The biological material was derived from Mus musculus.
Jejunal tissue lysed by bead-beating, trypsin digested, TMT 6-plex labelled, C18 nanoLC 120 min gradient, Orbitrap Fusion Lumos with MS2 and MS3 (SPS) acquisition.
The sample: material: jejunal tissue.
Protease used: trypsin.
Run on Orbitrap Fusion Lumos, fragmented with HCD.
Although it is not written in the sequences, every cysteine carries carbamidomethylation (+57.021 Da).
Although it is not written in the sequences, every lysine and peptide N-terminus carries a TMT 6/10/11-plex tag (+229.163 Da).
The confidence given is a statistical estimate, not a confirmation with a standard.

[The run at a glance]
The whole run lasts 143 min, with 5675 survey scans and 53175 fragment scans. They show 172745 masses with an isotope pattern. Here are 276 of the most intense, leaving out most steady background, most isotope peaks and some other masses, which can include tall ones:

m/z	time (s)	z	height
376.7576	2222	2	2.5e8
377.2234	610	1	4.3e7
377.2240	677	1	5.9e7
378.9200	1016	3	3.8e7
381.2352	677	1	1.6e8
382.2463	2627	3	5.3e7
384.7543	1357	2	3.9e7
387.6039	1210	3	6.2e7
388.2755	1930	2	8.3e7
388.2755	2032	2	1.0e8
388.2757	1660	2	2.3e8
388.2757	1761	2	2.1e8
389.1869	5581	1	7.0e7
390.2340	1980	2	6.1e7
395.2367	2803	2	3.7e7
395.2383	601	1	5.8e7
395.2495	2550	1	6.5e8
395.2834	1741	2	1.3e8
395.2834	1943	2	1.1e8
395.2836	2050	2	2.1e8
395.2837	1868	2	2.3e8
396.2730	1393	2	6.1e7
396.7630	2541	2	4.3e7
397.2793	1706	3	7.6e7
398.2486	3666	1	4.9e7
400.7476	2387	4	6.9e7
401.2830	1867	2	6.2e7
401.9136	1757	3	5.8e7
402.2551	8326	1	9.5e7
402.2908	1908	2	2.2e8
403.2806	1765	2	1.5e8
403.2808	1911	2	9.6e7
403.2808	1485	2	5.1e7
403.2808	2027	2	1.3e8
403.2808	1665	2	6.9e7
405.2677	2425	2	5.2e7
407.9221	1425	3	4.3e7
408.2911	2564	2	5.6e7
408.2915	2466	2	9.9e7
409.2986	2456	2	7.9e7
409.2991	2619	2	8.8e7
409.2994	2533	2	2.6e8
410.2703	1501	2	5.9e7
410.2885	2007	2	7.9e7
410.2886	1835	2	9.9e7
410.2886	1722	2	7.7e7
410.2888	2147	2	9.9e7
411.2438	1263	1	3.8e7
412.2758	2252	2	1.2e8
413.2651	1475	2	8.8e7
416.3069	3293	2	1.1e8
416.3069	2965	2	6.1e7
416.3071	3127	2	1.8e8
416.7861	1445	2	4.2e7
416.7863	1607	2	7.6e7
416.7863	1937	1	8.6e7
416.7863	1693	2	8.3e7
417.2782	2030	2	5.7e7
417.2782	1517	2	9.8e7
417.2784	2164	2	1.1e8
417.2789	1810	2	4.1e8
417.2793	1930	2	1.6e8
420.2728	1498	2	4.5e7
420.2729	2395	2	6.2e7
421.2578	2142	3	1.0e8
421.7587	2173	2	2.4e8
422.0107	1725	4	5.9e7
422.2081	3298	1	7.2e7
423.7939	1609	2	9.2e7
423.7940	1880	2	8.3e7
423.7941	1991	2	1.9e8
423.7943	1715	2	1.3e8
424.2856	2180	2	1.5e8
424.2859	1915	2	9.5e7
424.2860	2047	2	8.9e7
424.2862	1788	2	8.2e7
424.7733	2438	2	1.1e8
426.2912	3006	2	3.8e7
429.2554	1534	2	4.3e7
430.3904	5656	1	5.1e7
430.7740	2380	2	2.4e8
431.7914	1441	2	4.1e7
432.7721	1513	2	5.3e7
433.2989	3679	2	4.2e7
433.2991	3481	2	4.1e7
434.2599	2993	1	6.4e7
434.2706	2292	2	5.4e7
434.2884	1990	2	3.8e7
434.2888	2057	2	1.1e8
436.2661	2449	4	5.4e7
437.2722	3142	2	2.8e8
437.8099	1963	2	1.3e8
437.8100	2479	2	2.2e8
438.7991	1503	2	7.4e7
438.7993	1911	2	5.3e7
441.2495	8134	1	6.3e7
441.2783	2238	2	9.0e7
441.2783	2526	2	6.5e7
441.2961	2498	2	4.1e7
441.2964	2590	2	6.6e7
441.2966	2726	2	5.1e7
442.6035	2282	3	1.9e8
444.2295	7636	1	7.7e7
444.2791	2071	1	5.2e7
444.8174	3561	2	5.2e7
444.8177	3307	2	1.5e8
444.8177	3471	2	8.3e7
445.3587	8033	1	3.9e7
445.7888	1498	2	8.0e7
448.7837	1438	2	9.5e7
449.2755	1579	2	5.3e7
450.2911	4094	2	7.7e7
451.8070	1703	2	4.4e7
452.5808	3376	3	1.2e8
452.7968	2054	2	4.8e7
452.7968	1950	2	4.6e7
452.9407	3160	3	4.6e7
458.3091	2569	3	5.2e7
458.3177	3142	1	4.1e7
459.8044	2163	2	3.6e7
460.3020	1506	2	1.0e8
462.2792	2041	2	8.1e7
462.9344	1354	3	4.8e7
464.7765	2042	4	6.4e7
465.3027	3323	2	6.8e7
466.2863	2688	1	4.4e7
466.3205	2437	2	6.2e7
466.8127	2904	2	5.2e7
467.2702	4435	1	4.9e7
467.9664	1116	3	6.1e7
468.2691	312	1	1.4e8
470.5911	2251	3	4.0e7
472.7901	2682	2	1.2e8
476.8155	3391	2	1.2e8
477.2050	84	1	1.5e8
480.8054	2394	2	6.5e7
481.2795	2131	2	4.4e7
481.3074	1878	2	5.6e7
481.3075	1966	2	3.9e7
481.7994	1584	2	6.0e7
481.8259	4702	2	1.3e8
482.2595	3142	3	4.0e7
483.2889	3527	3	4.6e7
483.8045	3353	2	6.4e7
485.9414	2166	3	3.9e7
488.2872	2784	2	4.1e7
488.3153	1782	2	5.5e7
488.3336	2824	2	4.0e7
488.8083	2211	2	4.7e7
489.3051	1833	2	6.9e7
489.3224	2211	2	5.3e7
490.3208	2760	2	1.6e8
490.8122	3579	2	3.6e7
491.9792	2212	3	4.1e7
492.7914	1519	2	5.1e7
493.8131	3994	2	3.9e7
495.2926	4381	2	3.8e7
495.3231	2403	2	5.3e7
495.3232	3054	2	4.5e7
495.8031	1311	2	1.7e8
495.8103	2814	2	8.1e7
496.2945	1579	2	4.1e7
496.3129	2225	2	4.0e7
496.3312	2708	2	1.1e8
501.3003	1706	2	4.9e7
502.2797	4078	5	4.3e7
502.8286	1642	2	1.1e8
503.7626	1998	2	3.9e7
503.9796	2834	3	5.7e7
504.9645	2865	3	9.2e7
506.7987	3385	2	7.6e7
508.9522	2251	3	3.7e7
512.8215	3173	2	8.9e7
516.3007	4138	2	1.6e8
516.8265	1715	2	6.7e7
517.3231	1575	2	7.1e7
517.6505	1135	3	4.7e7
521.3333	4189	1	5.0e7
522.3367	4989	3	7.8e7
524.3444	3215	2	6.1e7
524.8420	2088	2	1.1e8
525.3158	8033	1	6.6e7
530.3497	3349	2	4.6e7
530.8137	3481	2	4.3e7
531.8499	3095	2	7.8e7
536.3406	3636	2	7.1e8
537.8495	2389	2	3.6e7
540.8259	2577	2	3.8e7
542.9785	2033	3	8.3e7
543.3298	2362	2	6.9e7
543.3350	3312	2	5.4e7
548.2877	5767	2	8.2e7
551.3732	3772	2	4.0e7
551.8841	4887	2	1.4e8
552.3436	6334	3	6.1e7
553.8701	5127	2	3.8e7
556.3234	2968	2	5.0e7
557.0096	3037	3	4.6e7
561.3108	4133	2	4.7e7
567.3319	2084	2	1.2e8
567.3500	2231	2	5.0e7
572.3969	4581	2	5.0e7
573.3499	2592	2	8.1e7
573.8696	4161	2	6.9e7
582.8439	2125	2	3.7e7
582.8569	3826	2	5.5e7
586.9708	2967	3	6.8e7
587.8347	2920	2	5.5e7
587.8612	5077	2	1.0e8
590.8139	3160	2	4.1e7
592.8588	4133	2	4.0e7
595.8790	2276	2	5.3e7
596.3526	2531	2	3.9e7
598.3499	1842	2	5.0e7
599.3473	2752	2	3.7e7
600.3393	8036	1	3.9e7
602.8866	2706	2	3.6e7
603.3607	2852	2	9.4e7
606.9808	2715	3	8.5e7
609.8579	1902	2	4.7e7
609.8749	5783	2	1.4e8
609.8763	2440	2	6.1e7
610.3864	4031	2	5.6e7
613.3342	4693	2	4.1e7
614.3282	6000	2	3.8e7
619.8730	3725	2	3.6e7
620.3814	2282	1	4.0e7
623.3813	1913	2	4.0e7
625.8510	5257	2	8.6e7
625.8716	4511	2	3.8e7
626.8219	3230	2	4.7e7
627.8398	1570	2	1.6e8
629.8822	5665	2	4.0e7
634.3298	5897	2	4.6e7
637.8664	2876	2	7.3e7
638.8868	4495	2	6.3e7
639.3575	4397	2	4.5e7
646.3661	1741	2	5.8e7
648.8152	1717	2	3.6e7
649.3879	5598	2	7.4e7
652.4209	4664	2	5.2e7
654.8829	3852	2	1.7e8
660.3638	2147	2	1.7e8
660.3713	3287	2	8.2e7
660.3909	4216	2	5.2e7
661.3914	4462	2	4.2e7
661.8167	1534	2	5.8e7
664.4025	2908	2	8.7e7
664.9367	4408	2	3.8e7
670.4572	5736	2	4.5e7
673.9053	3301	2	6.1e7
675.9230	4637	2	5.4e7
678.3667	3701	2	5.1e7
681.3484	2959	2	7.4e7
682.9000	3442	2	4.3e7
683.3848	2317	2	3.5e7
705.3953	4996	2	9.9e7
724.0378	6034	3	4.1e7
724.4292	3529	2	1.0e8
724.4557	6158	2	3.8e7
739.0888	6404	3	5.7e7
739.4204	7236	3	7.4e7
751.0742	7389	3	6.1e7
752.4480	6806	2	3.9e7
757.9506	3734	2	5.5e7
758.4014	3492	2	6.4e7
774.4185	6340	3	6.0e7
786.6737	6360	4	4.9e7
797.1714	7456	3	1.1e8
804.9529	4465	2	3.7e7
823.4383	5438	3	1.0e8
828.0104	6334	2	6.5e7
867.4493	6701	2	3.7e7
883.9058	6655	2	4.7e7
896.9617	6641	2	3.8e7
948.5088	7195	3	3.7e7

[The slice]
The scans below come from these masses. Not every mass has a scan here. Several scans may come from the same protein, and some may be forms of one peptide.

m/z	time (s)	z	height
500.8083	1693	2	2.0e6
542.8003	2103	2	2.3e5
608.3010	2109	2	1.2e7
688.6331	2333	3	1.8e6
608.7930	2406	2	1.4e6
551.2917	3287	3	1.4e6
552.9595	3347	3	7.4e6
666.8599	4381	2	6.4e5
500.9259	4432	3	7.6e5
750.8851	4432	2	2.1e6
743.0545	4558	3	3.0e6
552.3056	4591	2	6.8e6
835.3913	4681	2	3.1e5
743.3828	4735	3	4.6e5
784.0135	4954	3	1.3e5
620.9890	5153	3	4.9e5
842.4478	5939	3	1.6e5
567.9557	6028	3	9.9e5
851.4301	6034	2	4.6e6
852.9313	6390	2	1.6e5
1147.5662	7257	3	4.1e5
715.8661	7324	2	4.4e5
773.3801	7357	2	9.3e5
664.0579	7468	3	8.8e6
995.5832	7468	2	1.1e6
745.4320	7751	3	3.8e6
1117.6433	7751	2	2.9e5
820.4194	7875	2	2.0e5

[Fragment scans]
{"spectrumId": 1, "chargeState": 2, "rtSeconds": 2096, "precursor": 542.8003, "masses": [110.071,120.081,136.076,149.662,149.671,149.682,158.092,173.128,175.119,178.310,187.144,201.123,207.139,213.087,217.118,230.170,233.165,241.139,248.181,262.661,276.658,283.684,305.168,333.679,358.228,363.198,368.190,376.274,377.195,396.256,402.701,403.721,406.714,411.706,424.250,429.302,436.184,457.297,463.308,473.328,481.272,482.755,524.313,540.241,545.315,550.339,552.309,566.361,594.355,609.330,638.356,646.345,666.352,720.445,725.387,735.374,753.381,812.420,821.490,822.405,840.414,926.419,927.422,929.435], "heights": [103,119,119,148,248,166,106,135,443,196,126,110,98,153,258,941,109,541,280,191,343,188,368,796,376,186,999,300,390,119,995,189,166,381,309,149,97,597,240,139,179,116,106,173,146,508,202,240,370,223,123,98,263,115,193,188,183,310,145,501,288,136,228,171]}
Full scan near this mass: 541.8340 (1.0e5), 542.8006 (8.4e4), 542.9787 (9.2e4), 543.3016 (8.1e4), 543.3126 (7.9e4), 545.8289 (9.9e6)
Fragment annotation:
* 424.250 = b2
* 481.272 = b3
* 552.309 = b4
* 609.330 = b5
* 305.168 = b5^2+
* 666.352 = b6
* 333.679 = b6^2+
* 753.381 = b7
* 377.195 = b7^2+
* 840.414 = b8
* 735.374 = b7-H2O
* 368.190 = b7-H2O^2+
* 822.405 = b8-H2O
* 411.706 = b8-H2O^2+
* 396.256 = a2
* 524.313 = a4
* 638.356 = a6
* 725.387 = a7
* 812.420 = a8
* 110.071 = imm. H
* 230.170 = cleaved tag
Match: GHGAGGSSIL [confident]

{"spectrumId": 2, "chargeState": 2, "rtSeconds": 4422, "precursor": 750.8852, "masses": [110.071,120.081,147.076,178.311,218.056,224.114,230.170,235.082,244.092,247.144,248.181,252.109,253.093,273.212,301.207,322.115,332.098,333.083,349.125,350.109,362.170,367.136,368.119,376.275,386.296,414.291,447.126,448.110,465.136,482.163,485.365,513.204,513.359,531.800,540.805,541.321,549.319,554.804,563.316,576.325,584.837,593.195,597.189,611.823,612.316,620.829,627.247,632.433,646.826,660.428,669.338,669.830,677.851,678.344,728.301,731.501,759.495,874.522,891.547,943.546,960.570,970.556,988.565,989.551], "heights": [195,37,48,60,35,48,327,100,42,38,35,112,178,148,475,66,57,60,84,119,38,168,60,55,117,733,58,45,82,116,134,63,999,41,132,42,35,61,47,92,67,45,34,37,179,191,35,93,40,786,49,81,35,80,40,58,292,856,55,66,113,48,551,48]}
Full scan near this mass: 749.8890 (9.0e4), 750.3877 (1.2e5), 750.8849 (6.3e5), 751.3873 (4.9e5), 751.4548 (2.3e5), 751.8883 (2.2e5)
Fragment annotation:
* 147.076 = y1
* 513.204 = y4
* 627.247 = y5
* 301.207 = b1
* 414.291 = b2
* 513.359 = b3
* 660.428 = b4
* 759.495 = b5
* 874.522 = b6
* 988.565 = b7
* 563.316 = b8^2+
* 620.829 = b9^2+
* 677.851 = b10^2+
* 244.092 = y2-NH3
* 970.556 = b7-H2O
* 554.804 = b8-NH3^2+
* 611.823 = b9-H2O^2+
* 612.316 = b9-NH3^2+
* 669.338 = b10-NH3^2+
* 273.212 = a1
* 386.296 = a2
* 485.365 = a3
* 632.433 = a4
* 731.501 = a5
* 960.570 = a7
* 224.114 = int NH-CO
* 247.144 = int VF
* 252.109 = int NH
* 253.093 = int HD
* 362.170 = int FVD
* 367.136 = int DNH
* 482.163 = int DNHD
* 110.071 = imm. H
* 120.081 = imm. F
* 230.170 = cleaved tag
Match: ALVFVDNHDNQ [confident]

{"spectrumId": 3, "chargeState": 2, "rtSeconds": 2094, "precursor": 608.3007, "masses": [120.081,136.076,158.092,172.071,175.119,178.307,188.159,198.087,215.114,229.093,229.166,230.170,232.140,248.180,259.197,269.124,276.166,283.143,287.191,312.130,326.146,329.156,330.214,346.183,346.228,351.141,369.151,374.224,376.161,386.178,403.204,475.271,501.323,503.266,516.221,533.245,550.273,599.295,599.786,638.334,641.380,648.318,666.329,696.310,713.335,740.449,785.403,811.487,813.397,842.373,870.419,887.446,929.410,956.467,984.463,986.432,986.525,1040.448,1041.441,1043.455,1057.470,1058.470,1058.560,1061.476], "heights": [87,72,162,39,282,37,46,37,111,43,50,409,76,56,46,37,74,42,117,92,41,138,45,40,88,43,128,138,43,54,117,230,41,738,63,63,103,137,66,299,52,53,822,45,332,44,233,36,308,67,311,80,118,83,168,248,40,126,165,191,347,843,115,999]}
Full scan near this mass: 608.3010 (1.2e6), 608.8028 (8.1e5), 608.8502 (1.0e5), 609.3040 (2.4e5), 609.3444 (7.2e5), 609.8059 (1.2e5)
Fragment annotation:
* 175.119 = y1
* 232.140 = y2
* 346.183 = y3
* 403.204 = y4
* 550.273 = y5
* 713.335 = y6
* 842.373 = y7
* 929.410 = y8
* 287.191 = b1
* 374.224 = b2
* 503.266 = b3
* 666.329 = b4
* 813.397 = b5
* 870.419 = b6
* 984.463 = b7
* 158.092 = y1-NH3
* 215.114 = y2-NH3
* 329.156 = y3-NH3
* 386.178 = y4-NH3
* 533.245 = y5-NH3
* 696.310 = y6-NH3
* 648.318 = b4-H2O
* 259.197 = a1
* 346.228 = a2
* 475.271 = a3
* 638.334 = a4
* 785.403 = a5
* 956.467 = a7
* 599.295 = prec-H2O^2+
* 599.786 = prec-NH3^2+
* 172.071 = int GN
* 229.093 = int GNG
* 376.161 = int FGNG
* 120.081 = imm. F
* 136.076 = imm. Y
* 230.170 = cleaved tag
Match: GSEYFGNGR [confident]

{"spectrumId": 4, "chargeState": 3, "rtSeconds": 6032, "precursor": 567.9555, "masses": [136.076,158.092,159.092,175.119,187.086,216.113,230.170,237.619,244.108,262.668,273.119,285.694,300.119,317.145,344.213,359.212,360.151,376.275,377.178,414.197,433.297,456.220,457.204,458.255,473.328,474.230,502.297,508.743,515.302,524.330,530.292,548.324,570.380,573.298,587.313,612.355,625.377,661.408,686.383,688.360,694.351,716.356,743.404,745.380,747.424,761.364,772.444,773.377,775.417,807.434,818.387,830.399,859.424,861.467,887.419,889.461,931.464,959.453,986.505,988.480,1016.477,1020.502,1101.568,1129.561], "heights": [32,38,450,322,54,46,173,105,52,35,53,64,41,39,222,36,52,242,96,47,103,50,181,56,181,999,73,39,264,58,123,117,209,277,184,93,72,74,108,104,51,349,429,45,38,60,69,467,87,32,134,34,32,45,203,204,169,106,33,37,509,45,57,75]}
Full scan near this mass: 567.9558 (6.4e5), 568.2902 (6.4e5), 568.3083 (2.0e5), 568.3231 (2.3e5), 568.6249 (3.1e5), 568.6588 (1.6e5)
Fragment annotation:
* 175.119 = y1
* 377.178 = y3
* 474.230 = y4
* 237.619 = y4^2+
* 573.298 = y5
* 686.383 = y6
* 743.404 = y7
* 986.505 = y9
* 344.213 = b1
* 530.292 = b2
* 587.313 = b3
* 716.356 = b4
* 773.377 = b5
* 959.453 = b6
* 1016.477 = b7
* 1129.561 = b8
* 158.092 = y1-NH3
* 273.119 = y2-NH3
* 360.151 = y3-NH3
* 456.220 = y4-H2O
* 457.204 = y4-NH3
* 502.297 = a2
* 688.360 = a4
* 745.380 = a5
* 931.464 = a6
* 988.480 = a7
* 1101.568 = a8
* 216.113 = int WG-CO
* 244.108 = int WG
* 300.119 = int PSD
* 159.092 = imm. W
* 230.170 = cleaved tag
Match: NWGEGWGLVPSDR [confident]

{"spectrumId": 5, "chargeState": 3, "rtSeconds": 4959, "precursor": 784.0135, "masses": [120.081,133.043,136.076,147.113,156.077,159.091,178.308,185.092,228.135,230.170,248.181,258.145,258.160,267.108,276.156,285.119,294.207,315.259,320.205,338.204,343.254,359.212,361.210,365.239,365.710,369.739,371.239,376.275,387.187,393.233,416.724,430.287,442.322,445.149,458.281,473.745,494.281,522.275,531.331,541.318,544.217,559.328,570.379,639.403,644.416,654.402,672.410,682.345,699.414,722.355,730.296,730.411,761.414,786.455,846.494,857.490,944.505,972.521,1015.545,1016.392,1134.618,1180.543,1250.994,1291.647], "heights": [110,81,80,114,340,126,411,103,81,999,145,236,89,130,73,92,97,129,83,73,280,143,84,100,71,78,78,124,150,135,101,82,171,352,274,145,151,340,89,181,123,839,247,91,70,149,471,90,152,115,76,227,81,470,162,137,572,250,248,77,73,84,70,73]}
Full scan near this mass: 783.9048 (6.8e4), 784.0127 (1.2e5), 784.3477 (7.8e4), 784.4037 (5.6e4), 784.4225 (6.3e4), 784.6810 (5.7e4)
Fragment annotation:
* 156.077 = y1
* 285.119 = y2
* 445.149 = y3
* 544.217 = y4
* 730.296 = y5
* 1016.392 = y8
* 359.212 = b1
* 458.281 = b2
* 559.328 = b3
* 672.410 = b4
* 786.455 = b5
* 857.490 = b6
* 972.521 = b7
* 267.108 = y2-H2O
* 541.318 = b3-H2O
* 654.402 = b4-H2O
* 430.287 = a2
* 531.331 = a3
* 644.416 = a4
* 133.043 = imm. C(cam)
* 159.091 = imm. W
* 230.170 = cleaved tag
Match: EVTINADTTCGNDWVCEH [confident]

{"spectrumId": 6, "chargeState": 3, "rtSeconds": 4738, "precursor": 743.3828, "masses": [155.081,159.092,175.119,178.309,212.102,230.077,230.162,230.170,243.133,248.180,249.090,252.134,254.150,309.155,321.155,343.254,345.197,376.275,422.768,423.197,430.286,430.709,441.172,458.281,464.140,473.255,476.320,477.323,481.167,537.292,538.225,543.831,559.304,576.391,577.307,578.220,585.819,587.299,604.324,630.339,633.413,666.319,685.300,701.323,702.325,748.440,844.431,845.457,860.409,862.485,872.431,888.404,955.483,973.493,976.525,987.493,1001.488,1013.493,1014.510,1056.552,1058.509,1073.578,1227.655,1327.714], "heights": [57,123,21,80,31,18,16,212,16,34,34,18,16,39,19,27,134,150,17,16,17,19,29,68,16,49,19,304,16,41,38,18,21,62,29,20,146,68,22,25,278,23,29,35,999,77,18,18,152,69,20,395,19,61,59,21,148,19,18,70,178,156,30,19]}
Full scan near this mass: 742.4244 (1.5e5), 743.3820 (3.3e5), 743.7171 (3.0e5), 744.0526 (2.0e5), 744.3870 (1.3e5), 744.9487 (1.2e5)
Fragment annotation:
* 376.275 = y1
* 477.323 = y2
* 576.391 = y3
* 633.413 = y4
* 748.440 = y5
* 862.485 = y6
* 976.525 = y7
* 1073.578 = y8
* 537.292 = y8^2+
* 585.819 = y9^2+
* 1227.655 = y10
* 345.197 = b1
* 473.255 = b2
* 587.299 = b3
* 702.325 = b4
* 888.404 = b5
* 1001.488 = b6
* 1058.509 = b7
* 230.162 = y2-H2O^2+
* 845.457 = y6-NH3
* 1056.552 = y8-NH3
* 577.307 = y9-NH3^2+
* 685.300 = b4-NH3
* 559.304 = a3
* 860.409 = a5
* 973.493 = a6
* 155.081 = int GP
* 212.102 = int PN
* 230.077 = int ND
* 252.134 = int GPP
* 309.155 = int PPN
* 423.197 = int PPNN
* 441.172 = int PNNN[Deamidated]
* 538.225 = int PPNNN[Deamidated]
* 159.092 = imm. W
* 230.170 = cleaved tag
Match: DQNDWIGPPNNN[Deamidated]GVTK [confident]

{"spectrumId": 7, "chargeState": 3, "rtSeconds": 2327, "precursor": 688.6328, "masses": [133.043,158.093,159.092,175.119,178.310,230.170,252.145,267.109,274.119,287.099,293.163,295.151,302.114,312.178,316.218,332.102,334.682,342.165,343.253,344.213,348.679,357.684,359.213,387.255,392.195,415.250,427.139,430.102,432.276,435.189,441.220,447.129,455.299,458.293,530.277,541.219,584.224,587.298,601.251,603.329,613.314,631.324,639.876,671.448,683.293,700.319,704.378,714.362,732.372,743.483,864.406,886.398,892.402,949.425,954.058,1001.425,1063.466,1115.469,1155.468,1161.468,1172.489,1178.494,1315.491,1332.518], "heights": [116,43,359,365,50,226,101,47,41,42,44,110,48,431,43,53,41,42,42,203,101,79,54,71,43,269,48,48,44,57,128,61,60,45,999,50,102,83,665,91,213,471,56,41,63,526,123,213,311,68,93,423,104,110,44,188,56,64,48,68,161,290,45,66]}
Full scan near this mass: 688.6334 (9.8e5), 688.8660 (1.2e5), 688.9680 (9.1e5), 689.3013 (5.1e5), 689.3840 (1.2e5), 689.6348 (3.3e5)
Fragment annotation:
* 175.119 = y1
* 312.178 = y2
* 441.220 = y3
* 601.251 = y4
* 700.319 = y5
* 886.398 = y6
* 1001.425 = y7
* 1115.469 = y8
* 1172.489 = y9
* 1332.518 = y10
* 344.213 = b1
* 415.250 = b2
* 530.277 = b3
* 631.324 = b4
* 732.372 = b5
* 892.402 = b6
* 949.425 = b7
* 1063.466 = b8
* 1178.494 = b9
* 158.093 = y1-NH3
* 295.151 = y2-NH3
* 584.224 = y4-NH3
* 683.293 = y5-NH3
* 435.189 = y6-NH3^2+
* 1155.468 = y9-NH3
* 1315.491 = y10-NH3
* 613.314 = b4-H2O
* 714.362 = b5-H2O
* 1161.468 = b9-NH3
* 316.218 = a1
* 387.255 = a2
* 603.329 = a4
* 704.378 = a5
* 864.406 = a6
* 267.109 = int EH
* 274.119 = int DW-CO
* 287.099 = int GND
* 302.114 = int DW
* 332.102 = int CGN
* 427.139 = int CEH
* 447.129 = int CGND
* 133.043 = imm. C(cam)
* 159.092 = imm. W
* 230.170 = cleaved tag
Match: NADTTCGNDWVCEHR [confident]

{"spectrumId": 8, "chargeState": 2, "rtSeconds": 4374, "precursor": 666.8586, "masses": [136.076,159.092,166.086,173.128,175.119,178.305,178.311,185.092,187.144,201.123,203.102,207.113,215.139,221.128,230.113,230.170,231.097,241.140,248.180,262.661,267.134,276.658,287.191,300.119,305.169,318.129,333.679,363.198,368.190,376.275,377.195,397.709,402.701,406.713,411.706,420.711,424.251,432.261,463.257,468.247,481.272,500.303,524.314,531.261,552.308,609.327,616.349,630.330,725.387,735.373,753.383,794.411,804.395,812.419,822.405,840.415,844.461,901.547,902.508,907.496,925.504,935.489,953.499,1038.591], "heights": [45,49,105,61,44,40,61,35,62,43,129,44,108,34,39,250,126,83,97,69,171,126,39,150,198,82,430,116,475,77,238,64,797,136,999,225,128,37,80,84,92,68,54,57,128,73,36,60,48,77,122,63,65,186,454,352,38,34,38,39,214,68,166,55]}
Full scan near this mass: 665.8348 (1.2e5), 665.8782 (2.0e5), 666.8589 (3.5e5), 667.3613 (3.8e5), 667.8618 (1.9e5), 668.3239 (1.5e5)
Against scan 1, this peptide measures about 248.12 Da heavier. The peaks in common include scan 1's b2, b3, b4, b5, b6^2+, b7, b7^2+ and b8.
Fragment annotation:
* 166.086 = y1
* 267.134 = y2
* 287.191 = b1
* 424.251 = b2
* 481.272 = b3
* 552.308 = b4
* 609.327 = b5
* 333.679 = b6^2+
* 753.383 = b7
* 377.195 = b7^2+
* 840.415 = b8
* 420.711 = b8^2+
* 953.499 = b9
* 463.257 = b3-H2O
* 735.373 = b7-H2O
* 368.190 = b7-H2O^2+
* 822.405 = b8-H2O
* 411.706 = b8-H2O^2+
* 935.489 = b9-H2O
* 468.247 = b9-H2O^2+
* 524.314 = a4
* 725.387 = a7
* 812.419 = a8
* 925.504 = a9
* 173.128 = int SI-CO
* 187.144 = int LT-CO
* 201.123 = int SI
* 215.139 = int LT
* 230.170 = cleaved tag
Match: GHGAGGSSILTF [confident]

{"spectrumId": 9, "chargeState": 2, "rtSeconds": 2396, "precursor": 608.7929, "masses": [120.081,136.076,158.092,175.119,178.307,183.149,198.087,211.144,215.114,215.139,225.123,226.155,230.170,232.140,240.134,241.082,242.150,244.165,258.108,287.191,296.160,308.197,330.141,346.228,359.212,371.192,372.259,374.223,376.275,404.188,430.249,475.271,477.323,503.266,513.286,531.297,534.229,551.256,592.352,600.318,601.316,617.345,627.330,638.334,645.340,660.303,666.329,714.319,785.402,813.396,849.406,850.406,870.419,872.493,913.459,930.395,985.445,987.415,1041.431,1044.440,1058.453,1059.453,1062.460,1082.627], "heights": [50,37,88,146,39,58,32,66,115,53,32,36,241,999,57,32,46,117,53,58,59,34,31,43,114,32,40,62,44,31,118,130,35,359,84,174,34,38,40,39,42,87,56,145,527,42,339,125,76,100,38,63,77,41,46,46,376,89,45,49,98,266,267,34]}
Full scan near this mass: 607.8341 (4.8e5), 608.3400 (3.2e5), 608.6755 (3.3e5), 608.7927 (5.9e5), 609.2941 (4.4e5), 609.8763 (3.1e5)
Against scan 3, the neutral mass is about 0.98 Da heavier. The peaks in common include that scan's b1, b2, b3, b4, b5, b6, y1 and y2. Shifted by that mass: that scan's b7 to 985.445, y4 to 404.188, y5 to 551.256, y6 to 714.319, y8 to 930.395.
Fragment annotation:
* 175.119 = y1
* 232.140 = y2
* 404.188 = y4
* 551.256 = y5
* 714.319 = y6
* 930.395 = y8
* 287.191 = b1
* 374.223 = b2
* 503.266 = b3
* 666.329 = b4
* 813.396 = b5
* 870.419 = b6
* 985.445 = b7
* 158.092 = y1-NH3
* 215.114 = y2-NH3
* 330.141 = y3-NH3
* 534.229 = y5-NH3
* 346.228 = a2
* 475.271 = a3
* 638.334 = a4
* 785.402 = a5
* 120.081 = imm. F
* 136.076 = imm. Y
* 230.170 = cleaved tag
Match: GSEYFGN[Deamidated]GR [confident]

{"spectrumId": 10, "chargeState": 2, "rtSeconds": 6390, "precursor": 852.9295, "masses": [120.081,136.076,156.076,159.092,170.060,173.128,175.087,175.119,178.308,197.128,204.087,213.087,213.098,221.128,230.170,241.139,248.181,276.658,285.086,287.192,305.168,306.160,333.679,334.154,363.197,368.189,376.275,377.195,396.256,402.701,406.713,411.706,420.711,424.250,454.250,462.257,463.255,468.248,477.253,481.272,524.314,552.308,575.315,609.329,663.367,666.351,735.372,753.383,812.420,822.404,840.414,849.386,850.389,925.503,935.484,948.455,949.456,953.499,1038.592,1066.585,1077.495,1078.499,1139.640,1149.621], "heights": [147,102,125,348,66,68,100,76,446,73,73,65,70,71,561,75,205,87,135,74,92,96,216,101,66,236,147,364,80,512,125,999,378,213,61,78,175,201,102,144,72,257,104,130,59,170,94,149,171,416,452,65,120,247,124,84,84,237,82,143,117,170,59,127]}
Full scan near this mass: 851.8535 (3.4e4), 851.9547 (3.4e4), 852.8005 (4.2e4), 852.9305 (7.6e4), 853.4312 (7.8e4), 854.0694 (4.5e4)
Against scan 8, this peptide measures about 372.14 Da heavier. The peaks in common include that scan's b3, b4, b5, b7, b7^2+, b8, b8^2+ and b9.
Fragment annotation:
* 287.192 = b1
* 424.250 = b2
* 481.272 = b3
* 552.308 = b4
* 609.329 = b5
* 666.351 = b6
* 753.383 = b7
* 377.195 = b7^2+
* 840.414 = b8
* 420.711 = b8^2+
* 953.499 = b9
* 477.253 = b9^2+
* 1066.585 = b10
* 735.372 = b7-H2O
* 368.189 = b7-H2O^2+
* 822.404 = b8-H2O
* 411.706 = b8-H2O^2+
* 935.484 = b9-H2O
* 468.248 = b9-H2O^2+
* 1149.621 = b11-H2O
* 575.315 = b11-H2O^2+
* 396.256 = a2
* 524.314 = a4
* 812.420 = a8
* 925.503 = a9
* 1038.592 = a10
* 306.160 = int FW-CO
* 334.154 = int FW
* 120.081 = imm. F
* 159.092 = imm. W
* 230.170 = cleaved tag
Match: GHGAGGSSILTFWDA [confident]

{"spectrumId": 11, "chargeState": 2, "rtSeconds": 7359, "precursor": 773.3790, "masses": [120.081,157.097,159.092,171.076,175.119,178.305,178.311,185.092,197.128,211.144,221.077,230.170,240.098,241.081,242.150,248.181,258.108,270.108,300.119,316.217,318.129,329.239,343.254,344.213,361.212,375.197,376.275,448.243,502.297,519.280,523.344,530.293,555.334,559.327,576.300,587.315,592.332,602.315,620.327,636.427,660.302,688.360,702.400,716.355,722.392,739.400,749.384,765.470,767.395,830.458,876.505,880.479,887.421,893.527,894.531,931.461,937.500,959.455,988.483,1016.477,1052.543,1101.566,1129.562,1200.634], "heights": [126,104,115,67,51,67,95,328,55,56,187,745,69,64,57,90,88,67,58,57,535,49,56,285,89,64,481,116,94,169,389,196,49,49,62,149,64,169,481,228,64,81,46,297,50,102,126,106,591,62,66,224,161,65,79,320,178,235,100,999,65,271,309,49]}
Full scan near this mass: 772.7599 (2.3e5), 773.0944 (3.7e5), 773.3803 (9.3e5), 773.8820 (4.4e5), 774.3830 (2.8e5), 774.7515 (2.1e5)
Against scan 4, this peptide measures about 156.10 Da lighter. The peaks in common include scan 4's b1, b2, b3, b4, b6, b7 and b8. Moved by the same mass: that scan's y3 to 221.077 (y2 here), y4 to 318.129 (y3 here).
Fragment annotation:
* 221.077 = y2
* 318.129 = y3
* 344.213 = b1
* 530.293 = b2
* 587.315 = b3
* 716.355 = b4
* 959.455 = b6
* 1016.477 = b7
* 1129.562 = b8
* 300.119 = y3-H2O
* 316.217 = a1
* 502.297 = a2
* 688.360 = a4
* 931.461 = a6
* 988.483 = a7
* 1101.566 = a8
* 159.092 = imm. W
* 230.170 = cleaved tag
Match: NWGEGWGLVPSD [confident]

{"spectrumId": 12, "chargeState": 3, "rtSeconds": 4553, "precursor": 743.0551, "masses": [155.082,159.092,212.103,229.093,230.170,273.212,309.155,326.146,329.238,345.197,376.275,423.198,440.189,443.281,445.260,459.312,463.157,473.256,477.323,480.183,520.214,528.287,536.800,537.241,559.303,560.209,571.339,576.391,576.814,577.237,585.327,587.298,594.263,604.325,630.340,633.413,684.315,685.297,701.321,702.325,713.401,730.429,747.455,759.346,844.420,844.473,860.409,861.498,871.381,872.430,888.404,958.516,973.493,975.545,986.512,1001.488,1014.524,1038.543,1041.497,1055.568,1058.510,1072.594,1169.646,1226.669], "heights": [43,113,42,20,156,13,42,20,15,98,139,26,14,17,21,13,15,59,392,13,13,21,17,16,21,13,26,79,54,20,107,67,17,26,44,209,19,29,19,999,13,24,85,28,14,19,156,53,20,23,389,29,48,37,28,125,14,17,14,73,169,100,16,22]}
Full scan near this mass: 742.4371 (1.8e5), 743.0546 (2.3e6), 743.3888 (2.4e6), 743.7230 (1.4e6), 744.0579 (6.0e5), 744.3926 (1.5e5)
Against scan 6, the neutral mass is about 0.98 Da lighter. The peaks in common include that scan's b4, b5, b6, b7, y1, y2, y3 and y4. Moved by the same mass, divided by the ion's charge: scan 6's y5 to 747.455, y6 to 861.498, y7 to 975.545, y8 to 1072.594, y8^2+ to 536.800.
Fragment annotation:
* 376.275 = y1
* 477.323 = y2
* 576.391 = y3
* 633.413 = y4
* 747.455 = y5
* 861.498 = y6
* 975.545 = y7
* 1072.594 = y8
* 536.800 = y8^2+
* 1169.646 = y9
* 585.327 = y9^2+
* 1226.669 = y10
* 345.197 = b1
* 473.256 = b2
* 587.298 = b3
* 702.325 = b4
* 888.404 = b5
* 1001.488 = b6
* 1058.510 = b7
* 459.312 = y2-H2O
* 730.429 = y5-NH3
* 844.473 = y6-NH3
* 958.516 = y7-NH3
* 1055.568 = y8-NH3
* 528.287 = y8-NH3^2+
* 576.814 = y9-NH3^2+
* 684.315 = b4-H2O
* 685.297 = b4-NH3
* 871.381 = b5-NH3
* 445.260 = a2
* 559.303 = a3
* 860.409 = a5
* 973.493 = a6
* 155.082 = int GP
* 212.103 = int PN
* 229.093 = int NN
* 309.155 = int PPN
* 326.146 = int PNN
* 423.198 = int PPNN
* 440.189 = int PNNN
* 537.241 = int PPNNN
* 594.263 = int PPNNNG
* 159.092 = imm. W
* 230.170 = cleaved tag
Match: DQNDWIGPPNNNGVTK [confident]

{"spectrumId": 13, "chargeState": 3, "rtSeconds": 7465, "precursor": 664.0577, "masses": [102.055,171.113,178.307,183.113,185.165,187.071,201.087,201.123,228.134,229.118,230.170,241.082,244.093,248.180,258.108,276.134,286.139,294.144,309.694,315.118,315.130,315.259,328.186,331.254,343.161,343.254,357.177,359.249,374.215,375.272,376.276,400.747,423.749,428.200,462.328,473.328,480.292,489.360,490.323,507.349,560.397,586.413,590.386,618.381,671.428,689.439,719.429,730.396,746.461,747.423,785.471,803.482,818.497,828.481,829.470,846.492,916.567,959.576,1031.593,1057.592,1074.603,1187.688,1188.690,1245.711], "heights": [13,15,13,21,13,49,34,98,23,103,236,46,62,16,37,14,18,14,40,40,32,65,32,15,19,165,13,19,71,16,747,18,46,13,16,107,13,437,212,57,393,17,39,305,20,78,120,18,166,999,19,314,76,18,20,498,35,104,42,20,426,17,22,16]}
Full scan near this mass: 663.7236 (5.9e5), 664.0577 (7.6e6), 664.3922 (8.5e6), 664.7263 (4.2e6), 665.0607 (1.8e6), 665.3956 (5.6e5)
Fragment annotation:
* 376.276 = y1
* 489.360 = y2
* 560.397 = y3
* 689.439 = y4
* 746.461 = y5
* 803.482 = y6
* 916.567 = y7
* 1031.593 = y8
* 343.254 = b1
* 490.323 = b2
* 618.381 = b3
* 747.423 = b4
* 846.492 = b5
* 959.576 = b6
* 1074.603 = b7
* 1187.688 = b8
* 359.249 = y1-NH3
* 671.428 = y4-H2O
* 785.471 = y6-H2O
* 730.396 = b4-NH3
* 828.481 = b5-H2O
* 829.470 = b5-NH3
* 315.259 = a1
* 462.328 = a2
* 590.386 = a3
* 719.429 = a4
* 818.497 = a5
* 171.113 = int LG
* 187.071 = int GE
* 201.087 = int EA
* 201.123 = int EV-CO
* 228.134 = int LGG
* 229.118 = int EV
* 244.093 = int GGE
* 258.108 = int QE
* 276.134 = int FQ
* 286.139 = int DLG
* 315.130 = int GGEA
* 328.186 = int VID
* 343.161 = int DLGG
* 357.177 = int QEV
* 102.055 = imm. E
* 230.170 = cleaved tag
* 1188.690 = b8 isotope
Match: IFQEVIDLGGEAIK [confident]

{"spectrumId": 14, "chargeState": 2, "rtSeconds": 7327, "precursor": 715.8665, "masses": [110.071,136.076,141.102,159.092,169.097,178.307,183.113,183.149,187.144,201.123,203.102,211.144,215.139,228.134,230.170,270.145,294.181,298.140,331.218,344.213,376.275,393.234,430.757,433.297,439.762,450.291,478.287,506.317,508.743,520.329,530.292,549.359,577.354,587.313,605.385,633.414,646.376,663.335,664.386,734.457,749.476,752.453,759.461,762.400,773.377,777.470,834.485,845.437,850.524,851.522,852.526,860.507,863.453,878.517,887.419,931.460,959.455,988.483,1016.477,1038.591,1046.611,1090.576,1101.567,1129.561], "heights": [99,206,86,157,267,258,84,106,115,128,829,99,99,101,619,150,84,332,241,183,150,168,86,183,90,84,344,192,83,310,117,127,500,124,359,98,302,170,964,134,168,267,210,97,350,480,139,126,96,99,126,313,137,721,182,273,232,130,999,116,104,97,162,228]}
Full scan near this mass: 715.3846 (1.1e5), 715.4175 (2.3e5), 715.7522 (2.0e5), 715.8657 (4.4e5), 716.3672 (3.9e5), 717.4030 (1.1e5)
Relative to scan 11, this peptide measures about 115.03 Da lighter. Recurring here: scan 11's b1, b2, b3, b6, b7 and b8. Shifted by that mass: that scan's y3 to 203.102 (y2 here).
Fragment annotation:
* 203.102 = y2
* 344.213 = b1
* 530.292 = b2
* 587.313 = b3
* 773.377 = b5
* 959.455 = b6
* 1016.477 = b7
* 1129.561 = b8
* 931.460 = a6
* 988.483 = a7
* 1101.567 = a8
* 159.092 = imm. W
* 230.170 = cleaved tag
Match: NWGEGWGLVPS [confident]

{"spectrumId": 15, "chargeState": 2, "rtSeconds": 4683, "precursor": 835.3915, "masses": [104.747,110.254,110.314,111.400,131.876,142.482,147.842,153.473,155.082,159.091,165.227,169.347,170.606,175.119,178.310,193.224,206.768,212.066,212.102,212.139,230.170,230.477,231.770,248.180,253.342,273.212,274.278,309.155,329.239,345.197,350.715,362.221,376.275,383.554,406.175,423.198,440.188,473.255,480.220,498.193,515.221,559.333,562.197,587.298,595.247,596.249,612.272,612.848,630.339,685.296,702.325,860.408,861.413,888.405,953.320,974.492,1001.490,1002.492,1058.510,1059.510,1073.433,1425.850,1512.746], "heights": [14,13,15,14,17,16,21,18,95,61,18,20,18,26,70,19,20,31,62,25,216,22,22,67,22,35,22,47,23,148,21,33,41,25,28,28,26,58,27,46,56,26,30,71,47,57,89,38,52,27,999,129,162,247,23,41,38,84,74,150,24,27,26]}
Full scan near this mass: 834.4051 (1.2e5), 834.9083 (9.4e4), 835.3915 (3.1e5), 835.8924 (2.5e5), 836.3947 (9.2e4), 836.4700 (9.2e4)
Relative to scan 12, this peptide measures about 557.38 Da lighter. The peaks in common include that scan's b1, b2, b3, b4, b5, b6 and b7. Moved by the same mass: that scan's y8 to 515.221 (y5 here), y9 to 612.272 (y6 here).
Fragment annotation:
* 515.221 = y5
* 612.272 = y6
* 345.197 = b1
* 473.255 = b2
* 587.298 = b3
* 702.325 = b4
* 888.405 = b5
* 1001.490 = b6
* 1058.510 = b7
* 498.193 = y5-NH3
* 595.247 = y6-NH3
* 685.296 = b4-NH3
* 860.408 = a5
* 155.082 = int GP
* 212.102 = int PN
* 309.155 = int PPN
* 423.198 = int PPNN
* 440.188 = int PNNN
* 159.091 = imm. W
* 230.170 = cleaved tag
Match: DQNDWIGPPNNNG [confident]

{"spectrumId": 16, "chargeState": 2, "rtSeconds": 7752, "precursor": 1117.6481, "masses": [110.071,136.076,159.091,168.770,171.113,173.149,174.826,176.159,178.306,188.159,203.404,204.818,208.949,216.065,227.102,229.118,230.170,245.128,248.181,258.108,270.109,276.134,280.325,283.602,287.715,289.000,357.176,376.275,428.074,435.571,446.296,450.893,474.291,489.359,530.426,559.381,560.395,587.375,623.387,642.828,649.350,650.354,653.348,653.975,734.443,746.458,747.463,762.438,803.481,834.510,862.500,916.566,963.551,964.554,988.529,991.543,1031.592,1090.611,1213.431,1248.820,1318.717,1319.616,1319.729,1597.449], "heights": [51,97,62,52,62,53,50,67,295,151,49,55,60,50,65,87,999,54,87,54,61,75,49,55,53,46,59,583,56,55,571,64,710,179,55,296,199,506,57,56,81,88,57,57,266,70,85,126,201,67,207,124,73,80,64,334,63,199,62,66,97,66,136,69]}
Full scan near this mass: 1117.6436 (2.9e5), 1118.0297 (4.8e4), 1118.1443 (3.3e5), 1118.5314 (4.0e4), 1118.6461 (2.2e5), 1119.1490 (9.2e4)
Compared with scan 13, this peptide measures about 244.13 Da heavier. Recurring here: that scan's y1, y2, y3, y5, y6, y7 and y8. Shifted by that mass: scan 13's b1 to 587.375 (b3 here), b2 to 734.443 (b4 here), b3 to 862.500 (b5 here), b4 to 991.543 (b6 here), b5 to 1090.611 (b7 here).
Fragment annotation:
* 376.275 = y1
* 489.359 = y2
* 560.395 = y3
* 746.458 = y5
* 803.481 = y6
* 916.566 = y7
* 1031.592 = y8
* 474.291 = b2
* 587.375 = b3
* 734.443 = b4
* 862.500 = b5
* 991.543 = b6
* 1090.611 = b7
* 1318.717 = b9
* 446.296 = a2
* 559.381 = a3
* 834.510 = a5
* 963.551 = a6
* 171.113 = int LG
* 229.118 = int EV
* 258.108 = int QE
* 276.134 = int FQ
* 357.176 = int QEV
* 230.170 = cleaved tag
* 964.554 = a6 isotope
* 1319.729 = b9 isotope
Match: PFIFQEVIDLGGEAIK [confident]

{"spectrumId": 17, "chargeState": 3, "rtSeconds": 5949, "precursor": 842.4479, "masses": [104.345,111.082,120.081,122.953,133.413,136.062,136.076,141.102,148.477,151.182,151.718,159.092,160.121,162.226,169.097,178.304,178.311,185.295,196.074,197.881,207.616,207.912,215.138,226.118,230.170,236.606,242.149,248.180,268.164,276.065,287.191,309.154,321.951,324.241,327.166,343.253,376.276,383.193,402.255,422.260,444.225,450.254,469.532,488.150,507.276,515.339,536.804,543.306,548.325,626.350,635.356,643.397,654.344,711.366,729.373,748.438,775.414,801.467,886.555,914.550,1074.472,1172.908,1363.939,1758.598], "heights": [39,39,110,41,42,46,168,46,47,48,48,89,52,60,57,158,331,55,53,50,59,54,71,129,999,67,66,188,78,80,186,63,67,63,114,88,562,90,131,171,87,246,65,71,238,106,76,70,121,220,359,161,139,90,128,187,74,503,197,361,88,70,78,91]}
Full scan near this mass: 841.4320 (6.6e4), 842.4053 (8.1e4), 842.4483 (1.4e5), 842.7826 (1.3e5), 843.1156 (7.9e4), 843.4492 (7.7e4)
Fragment annotation:
* 376.276 = y1
* 548.325 = y3
* 635.356 = y4
* 748.438 = y5
* 402.255 = b2
* 515.339 = b3
* 643.397 = b4
* 801.467 = b6
* 914.550 = b7
* 886.555 = a7
* 226.118 = int PAG
* 268.164 = int GLP
* 327.166 = int PAGT
* 136.076 = imm. Y
* 230.170 = cleaved tag
Match: ATLQTGLPAGTYCDVISGDK [fairly confident]

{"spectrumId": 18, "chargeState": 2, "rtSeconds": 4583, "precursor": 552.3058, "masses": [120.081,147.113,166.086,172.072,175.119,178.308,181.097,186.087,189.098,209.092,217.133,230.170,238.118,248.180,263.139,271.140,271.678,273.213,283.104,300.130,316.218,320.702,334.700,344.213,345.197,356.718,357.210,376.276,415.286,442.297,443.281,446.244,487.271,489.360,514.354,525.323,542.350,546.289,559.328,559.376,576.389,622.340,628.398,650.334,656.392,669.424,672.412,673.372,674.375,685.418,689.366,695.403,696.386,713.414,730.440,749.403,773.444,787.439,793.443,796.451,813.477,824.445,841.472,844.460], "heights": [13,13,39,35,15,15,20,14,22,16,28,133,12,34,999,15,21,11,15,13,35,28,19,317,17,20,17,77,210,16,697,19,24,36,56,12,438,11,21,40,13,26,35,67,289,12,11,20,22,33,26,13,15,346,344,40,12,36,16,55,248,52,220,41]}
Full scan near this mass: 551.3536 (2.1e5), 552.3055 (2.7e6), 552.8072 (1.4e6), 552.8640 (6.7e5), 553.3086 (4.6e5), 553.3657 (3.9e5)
Fragment annotation:
* 166.086 = y1
* 263.139 = y2
* 344.213 = b1
* 443.281 = b2
* 542.350 = b3
* 656.392 = b4
* 713.414 = b5
* 841.472 = b6
* 525.323 = b3-NH3
* 695.403 = b5-H2O
* 696.386 = b5-NH3
* 824.445 = b6-NH3
* 316.218 = a1
* 415.286 = a2
* 514.354 = a3
* 628.398 = a4
* 685.418 = a5
* 813.477 = a6
* 172.072 = int NG
* 186.087 = int GQ
* 271.140 = int VNG
* 300.130 = int NGQ
* 120.081 = imm. F
* 230.170 = cleaved tag
Match: NVVNGQPF [confident]

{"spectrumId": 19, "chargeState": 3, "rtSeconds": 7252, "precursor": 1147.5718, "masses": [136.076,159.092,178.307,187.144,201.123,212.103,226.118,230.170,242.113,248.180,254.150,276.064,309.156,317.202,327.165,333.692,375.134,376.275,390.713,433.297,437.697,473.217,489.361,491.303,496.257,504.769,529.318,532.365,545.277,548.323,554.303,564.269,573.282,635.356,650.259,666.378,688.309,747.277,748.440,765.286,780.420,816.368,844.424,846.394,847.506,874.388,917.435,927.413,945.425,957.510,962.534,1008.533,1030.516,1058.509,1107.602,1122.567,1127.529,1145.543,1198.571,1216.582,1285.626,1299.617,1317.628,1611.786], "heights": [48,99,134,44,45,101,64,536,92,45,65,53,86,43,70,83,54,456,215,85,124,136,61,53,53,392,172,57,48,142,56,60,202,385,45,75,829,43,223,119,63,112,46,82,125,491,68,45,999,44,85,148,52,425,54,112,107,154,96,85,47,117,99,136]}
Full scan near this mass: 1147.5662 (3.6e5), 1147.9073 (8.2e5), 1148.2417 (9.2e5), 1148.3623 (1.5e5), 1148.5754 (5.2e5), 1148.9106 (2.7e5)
Against scan 17, this peptide measures about 915.37 Da heavier. Recurring here: scan 17's y1, y3, y4 and y5. Moved by the same mass: that scan's b2 to 1317.628 (b10 here).
Fragment annotation:
* 376.275 = y1
* 491.303 = y2
* 548.323 = y3
* 635.356 = y4
* 748.440 = y5
* 847.506 = y6
* 962.534 = y7
* 1122.567 = y8
* 1285.626 = y9
* 1611.786 = y13
* 573.282 = b3
* 688.309 = b4
* 874.388 = b5
* 945.425 = b6
* 1058.509 = b7
* 1145.543 = b8
* 1216.582 = b9
* 1317.628 = b10
* 927.413 = b6-H2O
* 1127.529 = b8-H2O
* 1198.571 = b9-H2O
* 1299.617 = b10-H2O
* 846.394 = a5
* 917.435 = a6
* 1030.516 = a7
* 201.123 = int LS
* 226.118 = int PAG
* 276.064 = int CD
* 327.165 = int PAGT
* 375.134 = int CDV
* 650.259 = int PAGTYC
* 136.076 = imm. Y
* 159.092 = imm. W
* 230.170 = cleaved tag
Match: NNDDWALSATLQTGLPAGTYCDVISGDK [confident]

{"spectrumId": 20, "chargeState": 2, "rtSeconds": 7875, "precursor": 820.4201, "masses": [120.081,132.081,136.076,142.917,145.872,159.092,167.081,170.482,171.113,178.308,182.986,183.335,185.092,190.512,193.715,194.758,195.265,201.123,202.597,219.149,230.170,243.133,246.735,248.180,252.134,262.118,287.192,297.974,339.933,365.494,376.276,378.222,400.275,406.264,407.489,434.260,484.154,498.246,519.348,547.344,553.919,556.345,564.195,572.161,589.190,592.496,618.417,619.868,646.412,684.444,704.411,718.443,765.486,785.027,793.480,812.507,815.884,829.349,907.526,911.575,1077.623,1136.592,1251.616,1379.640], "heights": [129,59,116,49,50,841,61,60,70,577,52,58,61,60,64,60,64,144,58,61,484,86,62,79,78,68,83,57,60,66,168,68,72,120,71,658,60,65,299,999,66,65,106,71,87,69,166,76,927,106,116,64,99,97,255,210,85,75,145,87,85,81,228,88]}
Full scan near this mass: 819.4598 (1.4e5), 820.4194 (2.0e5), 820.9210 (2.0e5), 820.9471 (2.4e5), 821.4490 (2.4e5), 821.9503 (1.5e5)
Fragment annotation:
* 287.192 = b1
* 434.260 = b2
* 547.344 = b3
* 646.412 = b4
* 793.480 = b5
* 907.526 = b6
* 1136.592 = b8
* 1251.616 = b9
* 829.349 = y7-H2O
* 406.264 = a2
* 519.348 = a3
* 618.417 = a4
* 765.486 = a5
* 262.118 = int FN
* 120.081 = imm. F
* 159.092 = imm. W
* 230.170 = cleaved tag
Match: GFIVFNNDDWAL [confident]

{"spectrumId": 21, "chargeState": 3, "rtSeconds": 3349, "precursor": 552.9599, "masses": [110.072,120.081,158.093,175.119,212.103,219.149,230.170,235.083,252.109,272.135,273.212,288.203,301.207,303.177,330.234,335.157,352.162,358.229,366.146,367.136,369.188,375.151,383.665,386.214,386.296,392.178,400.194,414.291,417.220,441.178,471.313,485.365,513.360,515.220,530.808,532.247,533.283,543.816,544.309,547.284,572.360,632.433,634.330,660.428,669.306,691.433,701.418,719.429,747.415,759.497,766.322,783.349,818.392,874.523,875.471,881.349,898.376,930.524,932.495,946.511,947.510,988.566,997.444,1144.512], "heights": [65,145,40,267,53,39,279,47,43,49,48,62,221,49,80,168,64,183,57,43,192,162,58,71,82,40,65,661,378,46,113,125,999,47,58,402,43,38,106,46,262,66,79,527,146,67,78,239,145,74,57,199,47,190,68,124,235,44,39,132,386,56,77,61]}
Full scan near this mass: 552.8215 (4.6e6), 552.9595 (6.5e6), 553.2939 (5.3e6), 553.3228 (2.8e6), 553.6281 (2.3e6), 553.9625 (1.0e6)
Against scan 2, the neutral mass is about 156.10 Da heavier. Recurring here: that scan's b1, b2, b3, b4, b5, b6 and b7. Shifted by that mass: scan 2's y1 to 303.177 (y2 here), y4 to 669.306 (y5 here), y5 to 783.349 (y6 here).
Fragment annotation:
* 175.119 = y1
* 303.177 = y2
* 417.220 = y3
* 532.247 = y4
* 669.306 = y5
* 335.157 = y5^2+
* 783.349 = y6
* 392.178 = y6^2+
* 898.376 = y7
* 997.444 = y8
* 1144.512 = y9
* 301.207 = b1
* 414.291 = b2
* 513.360 = b3
* 660.428 = b4
* 759.497 = b5
* 874.523 = b6
* 988.566 = b7
* 158.093 = y1-NH3
* 400.194 = y3-NH3
* 515.220 = y4-NH3
* 766.322 = y6-NH3
* 383.665 = y6-NH3^2+
* 881.349 = y7-NH3
* 441.178 = y7-NH3^2+
* 273.212 = a1
* 386.296 = a2
* 485.365 = a3
* 632.433 = a4
* 547.284 = prec-NH3^3+
* 252.109 = int NH
* 367.136 = int DNH
* 110.072 = imm. H
* 120.081 = imm. F
* 230.170 = cleaved tag
Match: ALVFVDNHDNQR [confident]

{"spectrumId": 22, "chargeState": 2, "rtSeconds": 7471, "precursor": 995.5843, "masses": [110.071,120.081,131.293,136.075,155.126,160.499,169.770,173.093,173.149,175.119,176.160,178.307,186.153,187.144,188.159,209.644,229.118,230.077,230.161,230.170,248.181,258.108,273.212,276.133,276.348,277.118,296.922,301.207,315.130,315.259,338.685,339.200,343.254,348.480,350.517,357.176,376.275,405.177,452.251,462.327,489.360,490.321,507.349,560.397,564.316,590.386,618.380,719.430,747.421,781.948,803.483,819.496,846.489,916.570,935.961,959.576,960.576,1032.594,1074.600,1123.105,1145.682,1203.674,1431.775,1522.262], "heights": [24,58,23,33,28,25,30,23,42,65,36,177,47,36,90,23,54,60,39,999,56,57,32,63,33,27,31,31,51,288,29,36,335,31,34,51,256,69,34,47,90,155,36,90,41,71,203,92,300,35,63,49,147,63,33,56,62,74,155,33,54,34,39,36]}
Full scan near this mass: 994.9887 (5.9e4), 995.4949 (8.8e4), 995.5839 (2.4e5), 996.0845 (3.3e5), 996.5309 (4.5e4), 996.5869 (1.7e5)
The same neutral mass as scan 13, at another charge and at about the same time. The peaks in common include scan 13's b5, b6, b7, y1, y2, y3, y6 and y7.
Fragment annotation:
* 376.275 = y1
* 489.360 = y2
* 560.397 = y3
* 803.483 = y6
* 916.570 = y7
* 343.254 = b1
* 490.321 = b2
* 618.380 = b3
* 747.421 = b4
* 846.489 = b5
* 959.576 = b6
* 1074.600 = b7
* 315.259 = a1
* 462.327 = a2
* 590.386 = a3
* 719.430 = a4
* 229.118 = int EV
* 258.108 = int QE
* 276.133 = int FQ
* 315.130 = int GGEA
* 357.176 = int QEV
* 405.177 = int FQE
* 120.081 = imm. F
* 230.170 = cleaved tag
* 960.576 = b6 isotope
Match: IFQEVIDLGGEAIK [confident]

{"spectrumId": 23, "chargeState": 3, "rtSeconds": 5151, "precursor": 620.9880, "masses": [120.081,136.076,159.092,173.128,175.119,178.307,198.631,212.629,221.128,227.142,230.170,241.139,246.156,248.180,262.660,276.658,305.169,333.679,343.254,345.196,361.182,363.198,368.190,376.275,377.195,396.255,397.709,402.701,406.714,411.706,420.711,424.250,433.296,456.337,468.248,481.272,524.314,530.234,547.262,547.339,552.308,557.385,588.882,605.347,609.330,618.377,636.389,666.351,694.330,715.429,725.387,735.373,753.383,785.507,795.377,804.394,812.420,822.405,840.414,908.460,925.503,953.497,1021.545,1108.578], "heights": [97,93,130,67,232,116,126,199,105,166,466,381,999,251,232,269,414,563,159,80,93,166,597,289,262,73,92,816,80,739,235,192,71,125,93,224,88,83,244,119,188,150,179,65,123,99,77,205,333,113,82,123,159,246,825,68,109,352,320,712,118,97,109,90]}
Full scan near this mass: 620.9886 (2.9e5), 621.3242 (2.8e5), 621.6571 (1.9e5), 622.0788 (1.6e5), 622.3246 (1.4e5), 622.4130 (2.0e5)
Against scan 10, this peptide measures about 156.10 Da heavier. Recurring here: scan 10's b4, b5, b6, b7, b7^2+, b8, b8^2+ and b9.
Fragment annotation:
* 175.119 = y1
* 246.156 = y2
* 361.182 = y3
* 547.262 = y4
* 694.330 = y5
* 795.377 = y6
* 908.460 = y7
* 1021.545 = y8
* 1108.578 = y9
* 424.250 = b2
* 212.629 = b2^2+
* 481.272 = b3
* 241.139 = b3^2+
* 552.308 = b4
* 276.658 = b4^2+
* 609.330 = b5
* 305.169 = b5^2+
* 666.351 = b6
* 333.679 = b6^2+
* 753.383 = b7
* 377.195 = b7^2+
* 840.414 = b8
* 420.711 = b8^2+
* 953.497 = b9
* 530.234 = y4-NH3
* 735.373 = b7-H2O
* 368.190 = b7-H2O^2+
* 822.405 = b8-H2O
* 411.706 = b8-H2O^2+
* 468.248 = b9-H2O^2+
* 396.255 = a2
* 524.314 = a4
* 725.387 = a7
* 812.420 = a8
* 925.503 = a9
* 120.081 = imm. F
* 159.092 = imm. W
* 230.170 = cleaved tag
Match: GHGAGGSSILTFWDAR [confident]

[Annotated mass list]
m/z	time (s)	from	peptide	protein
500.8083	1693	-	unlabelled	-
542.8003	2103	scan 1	GHGAGGSSIL	Amy2a5
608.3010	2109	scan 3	GSEYFGNGR	Amy2a5
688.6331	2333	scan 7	NADTTCGNDWVCEHR	Amy2a5
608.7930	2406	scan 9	GSEYFGN[Deamidated]GR	Amy2a5
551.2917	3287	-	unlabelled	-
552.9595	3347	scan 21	ALVFVDNHDNQR	Amy2a5 (or a close relative)
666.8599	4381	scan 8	GHGAGGSSILTF	Amy2a5
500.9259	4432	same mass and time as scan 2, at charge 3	ALVFVDNHDNQ	Amy2a5 (or a close relative)
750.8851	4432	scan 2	ALVFVDNHDNQ	Amy2a5 (or a close relative)
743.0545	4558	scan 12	DQNDWIGPPNNNGVTK	Amy2a5
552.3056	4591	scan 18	NVVNGQPF	Amy2a5 (or a close relative)
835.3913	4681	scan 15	DQNDWIGPPNNNG	Amy2a5
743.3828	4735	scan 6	DQNDWIGPPNNN[Deamidated]GVTK	Amy2a5
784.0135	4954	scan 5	EVTINADTTCGNDWVCEH	Amy2a5
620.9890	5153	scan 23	GHGAGGSSILTFWDAR	Amy2a5
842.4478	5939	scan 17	ATLQTGLPAGTYCDVISGDK	Amy2a5
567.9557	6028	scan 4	NWGEGWGLVPSDR	Amy2a5
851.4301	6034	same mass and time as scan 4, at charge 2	NWGEGWGLVPSDR	Amy2a5
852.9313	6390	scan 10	GHGAGGSSILTFWDA	Amy2a5
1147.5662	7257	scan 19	NNDDWALSATLQTGLPAGTYCDVISGDK	Amy2a5
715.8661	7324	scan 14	NWGEGWGLVPS	Amy2a5
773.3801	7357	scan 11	NWGEGWGLVPSD	Amy2a5
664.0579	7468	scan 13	IFQEVIDLGGEAIK	Amy2a5
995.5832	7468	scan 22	IFQEVIDLGGEAIK	Amy2a5
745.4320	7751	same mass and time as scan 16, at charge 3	PFIFQEVIDLGGEAIK	Amy2a5
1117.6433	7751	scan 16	PFIFQEVIDLGGEAIK	Amy2a5
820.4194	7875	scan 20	GFIVFNNDDWAL	Amy2a5 (or a close relative)

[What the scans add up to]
- Scans 1, 2, 3, 4, 5, 6, 7, 8, 9, 10, 11, 12, 13, 14, 15, 16, 17, 18, 19, 20, 21, 22 and 23: 20 peptides of Pancreatic alpha-amylase 2a5 (Amy2a5, P00688). These scans cover residues 240-264, 291-331, 365-399, 411-418 and 437-469 of its 508 residues. 4 of the peptides could also come from a close relative.